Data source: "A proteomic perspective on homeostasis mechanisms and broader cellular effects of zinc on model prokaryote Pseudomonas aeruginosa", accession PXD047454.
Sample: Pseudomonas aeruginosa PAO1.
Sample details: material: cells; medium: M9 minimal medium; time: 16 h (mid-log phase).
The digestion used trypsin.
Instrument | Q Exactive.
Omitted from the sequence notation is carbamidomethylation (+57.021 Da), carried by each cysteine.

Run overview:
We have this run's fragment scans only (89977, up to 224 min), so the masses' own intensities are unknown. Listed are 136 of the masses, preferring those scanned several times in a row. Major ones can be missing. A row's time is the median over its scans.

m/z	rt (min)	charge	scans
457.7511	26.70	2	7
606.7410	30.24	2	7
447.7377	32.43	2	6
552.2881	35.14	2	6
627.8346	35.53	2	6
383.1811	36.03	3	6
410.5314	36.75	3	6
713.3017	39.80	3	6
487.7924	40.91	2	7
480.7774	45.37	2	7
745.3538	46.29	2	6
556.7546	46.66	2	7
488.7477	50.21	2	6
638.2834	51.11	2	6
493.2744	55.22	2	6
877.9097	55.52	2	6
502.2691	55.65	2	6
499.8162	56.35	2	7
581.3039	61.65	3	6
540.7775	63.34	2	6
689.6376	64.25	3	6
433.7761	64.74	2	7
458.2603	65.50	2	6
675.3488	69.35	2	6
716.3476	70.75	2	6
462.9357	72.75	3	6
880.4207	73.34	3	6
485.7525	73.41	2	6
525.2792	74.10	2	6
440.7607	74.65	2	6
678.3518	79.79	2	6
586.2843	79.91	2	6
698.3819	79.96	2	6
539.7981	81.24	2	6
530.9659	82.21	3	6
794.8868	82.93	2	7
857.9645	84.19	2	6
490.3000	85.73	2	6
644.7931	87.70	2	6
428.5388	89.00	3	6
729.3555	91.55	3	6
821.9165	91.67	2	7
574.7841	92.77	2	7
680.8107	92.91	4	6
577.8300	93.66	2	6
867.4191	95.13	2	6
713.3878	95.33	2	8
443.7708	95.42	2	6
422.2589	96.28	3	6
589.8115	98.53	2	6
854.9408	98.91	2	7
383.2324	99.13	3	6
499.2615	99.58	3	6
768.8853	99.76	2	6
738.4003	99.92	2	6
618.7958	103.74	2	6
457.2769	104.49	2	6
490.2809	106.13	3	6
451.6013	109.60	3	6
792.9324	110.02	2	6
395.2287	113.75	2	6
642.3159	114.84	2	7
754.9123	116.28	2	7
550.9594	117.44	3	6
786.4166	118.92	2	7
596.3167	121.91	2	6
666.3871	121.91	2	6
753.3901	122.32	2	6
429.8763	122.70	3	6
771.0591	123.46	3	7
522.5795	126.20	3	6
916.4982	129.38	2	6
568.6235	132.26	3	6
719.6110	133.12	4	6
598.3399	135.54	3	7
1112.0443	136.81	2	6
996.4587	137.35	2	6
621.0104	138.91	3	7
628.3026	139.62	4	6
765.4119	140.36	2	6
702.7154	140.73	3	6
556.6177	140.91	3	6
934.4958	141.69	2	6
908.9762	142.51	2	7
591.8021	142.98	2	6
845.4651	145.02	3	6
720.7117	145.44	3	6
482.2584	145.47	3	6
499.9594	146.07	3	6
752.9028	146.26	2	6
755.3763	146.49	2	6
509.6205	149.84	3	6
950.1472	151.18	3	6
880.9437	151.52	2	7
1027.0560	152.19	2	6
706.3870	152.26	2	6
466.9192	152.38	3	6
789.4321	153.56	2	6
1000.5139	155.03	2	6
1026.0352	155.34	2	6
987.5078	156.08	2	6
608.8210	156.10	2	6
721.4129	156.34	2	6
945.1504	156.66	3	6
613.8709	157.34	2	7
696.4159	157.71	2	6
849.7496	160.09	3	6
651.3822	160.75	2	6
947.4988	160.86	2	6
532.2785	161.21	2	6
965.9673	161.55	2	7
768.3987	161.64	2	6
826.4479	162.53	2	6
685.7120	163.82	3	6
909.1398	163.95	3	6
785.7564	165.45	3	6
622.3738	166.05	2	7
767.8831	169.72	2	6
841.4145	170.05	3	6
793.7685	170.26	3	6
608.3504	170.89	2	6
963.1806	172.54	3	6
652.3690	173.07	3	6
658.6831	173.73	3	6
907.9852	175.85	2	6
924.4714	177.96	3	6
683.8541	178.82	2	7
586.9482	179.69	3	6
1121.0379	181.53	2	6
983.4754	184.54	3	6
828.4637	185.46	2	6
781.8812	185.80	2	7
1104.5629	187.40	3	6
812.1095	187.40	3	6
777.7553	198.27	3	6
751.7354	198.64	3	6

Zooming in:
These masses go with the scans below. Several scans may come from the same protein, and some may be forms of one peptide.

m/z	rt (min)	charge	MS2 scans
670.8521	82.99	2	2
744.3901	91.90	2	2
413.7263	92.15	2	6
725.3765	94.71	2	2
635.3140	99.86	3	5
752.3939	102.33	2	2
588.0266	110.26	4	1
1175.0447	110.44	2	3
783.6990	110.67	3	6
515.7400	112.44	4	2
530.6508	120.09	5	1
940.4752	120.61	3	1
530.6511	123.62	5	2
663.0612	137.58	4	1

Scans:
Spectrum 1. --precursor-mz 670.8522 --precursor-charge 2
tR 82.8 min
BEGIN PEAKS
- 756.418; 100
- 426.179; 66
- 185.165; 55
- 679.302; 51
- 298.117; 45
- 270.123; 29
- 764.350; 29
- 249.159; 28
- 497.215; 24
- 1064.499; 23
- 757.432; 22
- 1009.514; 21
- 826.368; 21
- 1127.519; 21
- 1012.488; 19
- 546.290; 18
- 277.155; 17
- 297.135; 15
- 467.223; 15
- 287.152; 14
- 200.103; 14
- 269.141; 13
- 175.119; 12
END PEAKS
Top hit: unassigned

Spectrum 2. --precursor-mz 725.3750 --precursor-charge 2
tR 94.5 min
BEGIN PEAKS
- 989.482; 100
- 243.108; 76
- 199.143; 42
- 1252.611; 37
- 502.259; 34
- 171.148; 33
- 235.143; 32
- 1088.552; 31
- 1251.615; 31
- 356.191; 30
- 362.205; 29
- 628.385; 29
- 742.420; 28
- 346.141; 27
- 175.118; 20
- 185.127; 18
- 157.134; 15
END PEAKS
Top hit: VVYVSCNPATLAR 90%
Fragment annotation: LA-CO internal = 157.134, a2 = 171.148, y1 = 175.118, LA internal = 185.127, b2 = 199.143, b3 = 362.205, y6 = 628.385, y7 = 742.420, y9 = 989.482, y10 = 1088.552, y11 = 1251.615, y11 M+1 = 1252.611

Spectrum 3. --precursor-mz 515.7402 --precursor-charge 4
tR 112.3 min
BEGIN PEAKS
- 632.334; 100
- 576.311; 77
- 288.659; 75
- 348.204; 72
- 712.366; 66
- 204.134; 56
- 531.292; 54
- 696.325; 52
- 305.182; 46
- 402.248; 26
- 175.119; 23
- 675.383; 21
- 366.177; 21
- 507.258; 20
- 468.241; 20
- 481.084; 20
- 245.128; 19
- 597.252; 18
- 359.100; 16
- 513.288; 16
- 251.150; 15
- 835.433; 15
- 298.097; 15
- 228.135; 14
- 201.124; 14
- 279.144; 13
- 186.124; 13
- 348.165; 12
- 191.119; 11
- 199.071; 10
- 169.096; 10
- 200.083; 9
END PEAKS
Top hit: PIHLDVCSECHPFYTGK 90%
Fragment annotation: y2-H2O = 186.124, y2 = 204.134, PF internal = 245.128, IH internal = 251.150, b5(2+) = 288.659, CH internal = 298.097, y3 = 305.182, b3 = 348.204, HLD internal = 366.177, y4 = 468.241, b5 = 576.311, b10-H2O(2+) = 597.252, b6 = 675.383, y6 = 712.366

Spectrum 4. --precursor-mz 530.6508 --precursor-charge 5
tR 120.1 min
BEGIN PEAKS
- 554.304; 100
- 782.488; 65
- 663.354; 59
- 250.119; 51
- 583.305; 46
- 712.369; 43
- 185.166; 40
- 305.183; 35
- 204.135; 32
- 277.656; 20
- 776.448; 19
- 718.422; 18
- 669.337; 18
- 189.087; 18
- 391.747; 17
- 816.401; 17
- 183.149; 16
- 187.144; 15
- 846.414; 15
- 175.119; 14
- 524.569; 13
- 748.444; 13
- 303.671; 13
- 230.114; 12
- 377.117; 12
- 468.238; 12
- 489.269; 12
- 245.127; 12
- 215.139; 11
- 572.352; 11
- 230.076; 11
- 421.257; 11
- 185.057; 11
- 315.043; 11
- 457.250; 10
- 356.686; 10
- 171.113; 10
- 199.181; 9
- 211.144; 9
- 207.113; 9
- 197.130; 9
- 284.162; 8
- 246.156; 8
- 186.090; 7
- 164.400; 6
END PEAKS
Compared with scan 3, this peptide measures about 589.29 Da heavier. The peaks in common include scan 3's y2, y3, y4 and y6. Shifted by that mass, divided by the ion's charge: that scan's b5(2+) to 583.305 (b10(2+) here).
Top hit: STLCKPIHLDVCSECHPFYTGK 90%
Fragment annotation: b2 = 189.087, y2 = 204.135, b3-H2O = 284.162, y3 = 305.183, y6(2+) = 356.686, y4 = 468.238, b10(2+) = 583.305, b6-H2O = 669.337, y6 = 712.369

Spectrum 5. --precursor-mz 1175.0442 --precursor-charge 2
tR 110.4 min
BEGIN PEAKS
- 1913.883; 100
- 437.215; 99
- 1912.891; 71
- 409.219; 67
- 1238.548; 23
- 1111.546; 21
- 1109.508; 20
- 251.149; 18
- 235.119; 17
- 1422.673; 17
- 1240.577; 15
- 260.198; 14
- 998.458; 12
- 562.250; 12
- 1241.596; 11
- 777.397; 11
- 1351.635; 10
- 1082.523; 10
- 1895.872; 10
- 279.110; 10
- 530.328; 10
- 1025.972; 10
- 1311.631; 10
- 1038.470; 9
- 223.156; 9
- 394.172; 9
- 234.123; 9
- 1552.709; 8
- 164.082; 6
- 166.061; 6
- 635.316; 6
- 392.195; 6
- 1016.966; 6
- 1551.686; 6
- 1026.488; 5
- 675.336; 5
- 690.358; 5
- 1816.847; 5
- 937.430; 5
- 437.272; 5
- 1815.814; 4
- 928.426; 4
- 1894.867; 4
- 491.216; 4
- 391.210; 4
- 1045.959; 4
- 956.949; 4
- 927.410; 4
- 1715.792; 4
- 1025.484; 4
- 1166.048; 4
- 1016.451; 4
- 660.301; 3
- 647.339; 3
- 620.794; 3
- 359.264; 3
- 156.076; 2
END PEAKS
Top hit: ADIHPTYEAIEATCSCGNVIK 99%
Fragment annotation: IH-CO internal = 223.156, HP internal = 235.119, IH internal = 251.149, y2 = 260.198, y3 = 359.264, a4 = 409.219, b4 = 437.215, PTYE internal = 491.216, y5 = 530.328, PTYEA internal = 562.250, b11(2+) = 620.794, b6 = 635.316, PTYEAI internal = 675.336, y6 = 690.358, y7 = 777.397, b8 = 927.410, y8 = 937.430, y17(2+) = 956.949, b9 = 998.458, y18-H2O(2+) = 1016.451, y18-NH3(2+) = 1016.966, y18(2+) = 1025.484, y9 = 1038.470, y10 = 1109.508, b10 = 1111.546, parent-H2O(2+) = 1166.048, y11 = 1238.548, b11 = 1240.577, b12 = 1311.631, y12 = 1351.635, y13 = 1422.673, y14 = 1551.686, y16 = 1815.814, y17-H2O = 1894.867, y17-NH3 = 1895.872, y17 = 1912.891, y17 M+1 = 1913.883

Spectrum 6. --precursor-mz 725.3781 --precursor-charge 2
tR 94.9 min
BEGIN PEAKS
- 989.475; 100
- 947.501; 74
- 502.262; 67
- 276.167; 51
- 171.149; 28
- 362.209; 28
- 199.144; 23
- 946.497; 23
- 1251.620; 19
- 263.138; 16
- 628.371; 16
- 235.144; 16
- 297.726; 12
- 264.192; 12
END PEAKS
The same precursor as scan 2 and at about the same time. Recurring here: scan 2's b2, b3, y6, y9 and y11.
Top hit: VVYVSCNPATLAR 90%
Fragment annotation: a2 = 171.149, b2 = 199.144, VY-CO internal = 235.144, VY internal = 263.138, b3 = 362.209, y6 = 628.371, y9 = 989.475, y11 = 1251.620

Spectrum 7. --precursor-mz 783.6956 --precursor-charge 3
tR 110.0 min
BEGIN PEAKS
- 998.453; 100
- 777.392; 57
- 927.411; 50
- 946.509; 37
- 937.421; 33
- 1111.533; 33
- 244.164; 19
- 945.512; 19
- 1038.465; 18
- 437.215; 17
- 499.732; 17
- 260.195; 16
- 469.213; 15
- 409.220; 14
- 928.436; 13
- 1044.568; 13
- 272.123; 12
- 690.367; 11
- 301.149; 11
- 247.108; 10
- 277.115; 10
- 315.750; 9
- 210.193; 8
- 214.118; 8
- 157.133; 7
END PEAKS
Same neutral mass as scan 5, at another charge and at about the same time. The peaks in common include scan 5's b8, b9, b10, y2, y6, y7, y8 and y9.
Top hit: ADIHPTYEAIEATCSCGNVIK 90%
Fragment annotation: NV internal = 214.118, y2 = 260.195, a4 = 409.220, b4 = 437.215, y8(2+) = 469.213, b9(2+) = 499.732, y6 = 690.367, y7 = 777.392, b8 = 927.411, y8 = 937.421, b9 = 998.453, y9 = 1038.465, b10 = 1111.533

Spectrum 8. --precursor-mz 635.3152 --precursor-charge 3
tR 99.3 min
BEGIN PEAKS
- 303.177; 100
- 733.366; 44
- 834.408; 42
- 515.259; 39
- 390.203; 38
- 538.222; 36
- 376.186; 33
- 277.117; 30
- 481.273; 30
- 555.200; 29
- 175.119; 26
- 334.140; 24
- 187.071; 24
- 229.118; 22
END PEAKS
Top hit: VAHTSNPSYLTFAPDQR 90%
Fragment annotation: y1 = 175.119, y2 = 303.177, y4 = 515.259, y6 = 733.366, y7 = 834.408

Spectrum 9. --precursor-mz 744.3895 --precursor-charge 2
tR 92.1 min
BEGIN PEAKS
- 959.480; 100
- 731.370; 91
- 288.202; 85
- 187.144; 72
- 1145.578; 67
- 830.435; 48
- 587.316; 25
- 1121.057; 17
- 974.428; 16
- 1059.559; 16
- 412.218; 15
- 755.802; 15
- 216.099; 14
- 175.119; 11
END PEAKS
Top hit: TLQSVEVGSPSDLR 99%
Fragment annotation: y1 = 175.119, a2 = 187.144, QS internal = 216.099, y2 = 288.202, b4-H2O = 412.218, y5 = 587.316, y7 = 731.370, y8 = 830.435, y9 = 959.480, y11 = 1145.578

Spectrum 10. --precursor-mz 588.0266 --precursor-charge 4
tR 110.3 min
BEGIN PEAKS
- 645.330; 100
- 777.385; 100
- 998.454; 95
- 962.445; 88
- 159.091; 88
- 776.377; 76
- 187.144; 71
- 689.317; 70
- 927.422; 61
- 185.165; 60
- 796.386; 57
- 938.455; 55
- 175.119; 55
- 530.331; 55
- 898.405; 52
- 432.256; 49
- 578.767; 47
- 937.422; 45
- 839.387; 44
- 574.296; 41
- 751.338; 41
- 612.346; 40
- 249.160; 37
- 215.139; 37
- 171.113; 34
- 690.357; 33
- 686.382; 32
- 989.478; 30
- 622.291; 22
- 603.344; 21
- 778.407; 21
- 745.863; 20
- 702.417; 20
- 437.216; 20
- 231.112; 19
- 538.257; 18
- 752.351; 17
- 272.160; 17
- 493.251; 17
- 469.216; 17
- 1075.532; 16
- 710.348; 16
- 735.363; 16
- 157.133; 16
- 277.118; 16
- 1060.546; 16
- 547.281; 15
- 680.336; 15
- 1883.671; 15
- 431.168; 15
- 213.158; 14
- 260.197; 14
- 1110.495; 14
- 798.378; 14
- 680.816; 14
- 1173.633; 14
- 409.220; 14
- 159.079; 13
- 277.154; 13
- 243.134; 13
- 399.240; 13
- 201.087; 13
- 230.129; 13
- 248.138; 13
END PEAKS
Same neutral mass as scan 5, in a different charge state and at about the same time. The peaks in common include scan 5's b4, b8, b9, y2, y5, y6, y7 and y8.
Top hit: ADIHPTYEAIEATCSCGNVIK 90%
Fragment annotation: a2 = 159.079, y2 = 260.197, a3 = 272.160, a4 = 409.220, CGNV internal = 431.168, b4 = 437.216, y8(2+) = 469.216, y5 = 530.331, y6 = 690.357, y7 = 777.385, b7 = 798.378, b8 = 927.422, y8 = 937.422, b9 = 998.454
Probably mixed in: QFFEENGFR, charge 2, m/z 587.27; its peaks: y1 = 175.119, y4 = 493.251, y5 = 622.291, y6 = 751.338, y7 = 898.405

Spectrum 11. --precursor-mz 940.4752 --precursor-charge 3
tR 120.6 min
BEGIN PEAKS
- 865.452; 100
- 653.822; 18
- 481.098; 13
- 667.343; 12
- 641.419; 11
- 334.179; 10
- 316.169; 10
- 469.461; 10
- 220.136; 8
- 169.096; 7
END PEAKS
Top hit: YAPEQAERPLQAADPAFVPTPPGSGPR 60%
Fragment annotation: AP internal = 169.096, y7(2+) = 334.179, y7 = 667.343, y9 = 865.452

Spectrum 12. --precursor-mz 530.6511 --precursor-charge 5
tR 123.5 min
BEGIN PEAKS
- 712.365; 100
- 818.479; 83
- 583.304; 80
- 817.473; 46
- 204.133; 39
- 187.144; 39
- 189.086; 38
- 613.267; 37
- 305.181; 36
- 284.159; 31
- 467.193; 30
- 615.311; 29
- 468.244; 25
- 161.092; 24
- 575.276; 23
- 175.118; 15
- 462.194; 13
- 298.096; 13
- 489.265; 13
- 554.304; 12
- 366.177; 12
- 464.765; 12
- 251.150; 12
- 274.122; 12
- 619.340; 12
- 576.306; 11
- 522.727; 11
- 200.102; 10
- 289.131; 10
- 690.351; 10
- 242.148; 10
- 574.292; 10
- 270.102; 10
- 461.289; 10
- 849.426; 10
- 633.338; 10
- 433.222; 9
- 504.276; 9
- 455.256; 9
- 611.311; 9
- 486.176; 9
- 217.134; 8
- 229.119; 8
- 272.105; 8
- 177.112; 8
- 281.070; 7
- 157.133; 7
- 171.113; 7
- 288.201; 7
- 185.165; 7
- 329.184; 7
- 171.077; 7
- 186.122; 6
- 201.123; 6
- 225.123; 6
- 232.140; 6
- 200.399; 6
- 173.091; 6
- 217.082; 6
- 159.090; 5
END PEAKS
Same precursor as scan 4, but 3 min later. Recurring here: that scan's b2, b10(2+), y2, y3, y4 and y6.
Top hit: STLCKPIHLDVCSECHPFYTGK 90%
Fragment annotation: a2 = 161.092, b2-H2O = 171.077, y2-H2O = 186.122, b2 = 189.086, LD-CO internal = 201.123, y2 = 204.133, SE internal = 217.082, LD internal = 229.119, IH internal = 251.150, CH-CO internal = 270.102, LC internal = 274.122, b3-H2O = 284.159, CK internal = 289.131, CH internal = 298.096, y3 = 305.181, HLD internal = 366.177, PIHL internal = 461.289, y4 = 468.244, b10-H2O(2+) = 574.292, b10(2+) = 583.304, y10(2+) = 613.267, y5 = 615.311, y6 = 712.365, y7 = 849.426

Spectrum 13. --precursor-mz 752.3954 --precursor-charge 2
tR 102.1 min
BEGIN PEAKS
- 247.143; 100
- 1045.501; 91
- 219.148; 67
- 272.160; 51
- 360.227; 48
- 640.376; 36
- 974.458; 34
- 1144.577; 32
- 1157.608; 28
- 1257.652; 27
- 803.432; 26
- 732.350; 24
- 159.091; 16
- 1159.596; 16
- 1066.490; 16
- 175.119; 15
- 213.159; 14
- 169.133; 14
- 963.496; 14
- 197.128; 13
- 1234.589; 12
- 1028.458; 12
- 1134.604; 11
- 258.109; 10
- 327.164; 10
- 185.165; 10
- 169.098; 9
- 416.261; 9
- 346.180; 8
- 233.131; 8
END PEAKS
Top hit: FVLVANQNSDQLR 99%
Fragment annotation: y1 = 175.119, VL-CO internal = 185.165, VL internal = 213.159, a2 = 219.148, b2 = 247.143, b3 = 360.227, y3 = 416.261, y6 = 732.350, y8 = 974.458, y9-NH3 = 1028.458, y9 = 1045.501, y10 = 1144.577, y11 = 1257.652

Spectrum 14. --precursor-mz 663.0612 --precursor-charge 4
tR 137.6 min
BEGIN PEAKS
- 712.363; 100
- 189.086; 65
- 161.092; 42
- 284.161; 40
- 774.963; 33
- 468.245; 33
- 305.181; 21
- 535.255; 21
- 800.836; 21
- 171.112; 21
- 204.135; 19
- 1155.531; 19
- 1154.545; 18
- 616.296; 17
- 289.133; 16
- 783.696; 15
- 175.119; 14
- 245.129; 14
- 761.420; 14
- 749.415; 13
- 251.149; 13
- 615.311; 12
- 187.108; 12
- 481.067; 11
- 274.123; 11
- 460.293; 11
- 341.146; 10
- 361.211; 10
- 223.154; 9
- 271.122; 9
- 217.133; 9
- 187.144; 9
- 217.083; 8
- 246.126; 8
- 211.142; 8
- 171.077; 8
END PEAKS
Same neutral mass as scan 4, in a different charge state, but 17 min later. Recurring here: that scan's b2, y2, y3, y4 and y6.
Top hit: STLCKPIHLDVCSECHPFYTGK 90%
Fragment annotation: a2 = 161.092, b2-H2O = 171.077, y2-NH3 = 187.108, b2 = 189.086, y2 = 204.135, PI internal = 211.142, SE internal = 217.083, PF-CO internal = 217.133, IH-CO internal = 223.154, PF internal = 245.129, LC-CO internal = 246.126, IH internal = 251.149, LC internal = 274.123, b3-H2O = 284.161, CK internal = 289.133, y3 = 305.181, y4 = 468.245, y5 = 615.311, y6 = 712.363

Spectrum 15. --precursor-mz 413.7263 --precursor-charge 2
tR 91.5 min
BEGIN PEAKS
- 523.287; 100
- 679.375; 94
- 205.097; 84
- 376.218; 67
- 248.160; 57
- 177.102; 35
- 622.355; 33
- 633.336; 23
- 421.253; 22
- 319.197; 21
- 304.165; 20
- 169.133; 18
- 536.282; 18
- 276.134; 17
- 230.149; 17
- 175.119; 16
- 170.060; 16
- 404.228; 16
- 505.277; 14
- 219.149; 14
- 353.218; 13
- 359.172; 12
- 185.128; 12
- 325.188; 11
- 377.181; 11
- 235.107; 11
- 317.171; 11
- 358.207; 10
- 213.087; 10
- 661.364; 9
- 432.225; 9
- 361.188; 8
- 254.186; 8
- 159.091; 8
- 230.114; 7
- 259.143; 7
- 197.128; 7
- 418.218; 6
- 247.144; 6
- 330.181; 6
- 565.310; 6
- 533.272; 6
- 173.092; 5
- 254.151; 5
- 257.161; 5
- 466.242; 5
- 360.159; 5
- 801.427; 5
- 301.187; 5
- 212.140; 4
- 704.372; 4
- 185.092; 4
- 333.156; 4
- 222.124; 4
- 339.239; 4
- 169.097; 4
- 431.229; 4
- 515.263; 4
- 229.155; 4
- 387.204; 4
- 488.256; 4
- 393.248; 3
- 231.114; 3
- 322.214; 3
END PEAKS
Top hit: FGVFGATK 99%
Fragment annotation: AT internal = 173.092, a2 = 177.102, b2 = 205.097, VF-CO internal = 219.149, GAT internal = 230.114, y2-H2O = 230.149, VF internal = 247.144, y2 = 248.160, FGA internal = 276.134, y3-H2O = 301.187, b3 = 304.165, y3 = 319.197, y4-H2O = 358.207, GVFG internal = 361.188, y4 = 376.218, FGAT internal = 377.181, y5-H2O = 505.277, y5 = 523.287, y6 = 622.355, y7-H2O = 661.364, y7 = 679.375
Probably mixed in: LKPVPAPDFVR, charge 3, m/z 413.58; its peaks: y1 = 175.119, b3 = 339.239, y3 = 421.253, y4 = 536.282, y5 = 633.336, y6 = 704.372, y7 = 801.427

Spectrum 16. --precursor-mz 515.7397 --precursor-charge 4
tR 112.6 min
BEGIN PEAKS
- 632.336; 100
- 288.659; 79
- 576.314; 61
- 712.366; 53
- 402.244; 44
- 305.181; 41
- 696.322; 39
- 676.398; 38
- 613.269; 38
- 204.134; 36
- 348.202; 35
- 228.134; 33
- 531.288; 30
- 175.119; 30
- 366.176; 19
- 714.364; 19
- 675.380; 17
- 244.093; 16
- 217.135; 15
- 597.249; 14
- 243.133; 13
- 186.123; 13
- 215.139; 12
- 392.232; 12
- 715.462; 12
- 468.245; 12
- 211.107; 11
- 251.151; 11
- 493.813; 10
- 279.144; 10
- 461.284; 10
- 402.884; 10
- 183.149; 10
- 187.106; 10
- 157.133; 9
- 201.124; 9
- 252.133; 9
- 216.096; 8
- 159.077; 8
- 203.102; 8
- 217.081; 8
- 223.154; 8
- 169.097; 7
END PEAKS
The same precursor as scan 3 and at about the same time. The peaks in common include that scan's b3, b5, b5(2+), b6, y2, y3, y4 and y6.
Top hit: PIHLDVCSECHPFYTGK 99%
Fragment annotation: TG internal = 159.077, a2 = 183.149, y2-H2O = 186.123, y2-NH3 = 187.106, y2 = 204.134, SE internal = 217.081, IH-CO internal = 223.154, IH internal = 251.151, b5(2+) = 288.659, y3 = 305.181, b3 = 348.202, HLD internal = 366.176, b4 = 461.284, y4 = 468.245, b5 = 576.314, b10-H2O(2+) = 597.249, y10(2+) = 613.269, b6 = 675.380, y6 = 712.366

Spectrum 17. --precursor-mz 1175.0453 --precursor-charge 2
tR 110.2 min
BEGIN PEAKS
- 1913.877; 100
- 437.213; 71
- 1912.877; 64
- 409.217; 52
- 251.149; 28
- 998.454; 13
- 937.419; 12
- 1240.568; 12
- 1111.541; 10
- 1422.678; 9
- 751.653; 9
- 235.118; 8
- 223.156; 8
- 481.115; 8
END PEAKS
Same neutral mass as scan 10, at another charge and at about the same time. The peaks in common include that scan's b4, b9 and y8.
Top hit: ADIHPTYEAIEATCSCGNVIK 90%
Fragment annotation: IH-CO internal = 223.156, HP internal = 235.118, IH internal = 251.149, a4 = 409.217, b4 = 437.213, y8 = 937.419, b9 = 998.454, b10 = 1111.541, b11 = 1240.568, y13 = 1422.678, y17 = 1912.877, y17 M+1 = 1913.877

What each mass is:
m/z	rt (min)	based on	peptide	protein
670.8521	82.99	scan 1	not assigned	-
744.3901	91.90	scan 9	TLQSVEVGSPSDLR	ppgL
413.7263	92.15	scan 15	FGVFGATK	rpmE
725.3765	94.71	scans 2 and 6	VVYVSCNPATLAR	rlmD
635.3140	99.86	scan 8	VAHTSNPSYLTFAPDQR	ppgL
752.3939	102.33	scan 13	FVLVANQNSDQLR	ppgL
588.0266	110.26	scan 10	ADIHPTYEAIEATCSCGNVIK	rpmE
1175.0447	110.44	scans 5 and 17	ADIHPTYEAIEATCSCGNVIK	rpmE
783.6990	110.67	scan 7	ADIHPTYEAIEATCSCGNVIK	rpmE
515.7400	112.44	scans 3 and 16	PIHLDVCSECHPFYTGK	rpmE
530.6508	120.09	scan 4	STLCKPIHLDVCSECHPFYTGK	rpmE
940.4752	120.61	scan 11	YAPEQAERPLQAADPAFVPTPPGSGPR (uncertain)	ppgL, if the peptide is right
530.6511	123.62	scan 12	STLCKPIHLDVCSECHPFYTGK	rpmE
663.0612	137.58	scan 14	STLCKPIHLDVCSECHPFYTGK	rpmE

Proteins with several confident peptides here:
- Scans 3, 4, 5, 7, 10, 12, 14, 15, 16 and 17: 4 peptides of Large ribosomal subunit protein bL31 (rpmE, Q9HUD0). These scans cover residues 3-23, 26-47 and 64-71 of its 71 residues.
- Scans 8, 9 and 13: 3 peptides of Periplasmic gluconolactonase, PpgL (ppgL, Q9HWH7). These scans cover residues 61-77, 344-356 and 370-383 of its 388 residues. Scan 11 may belong here too.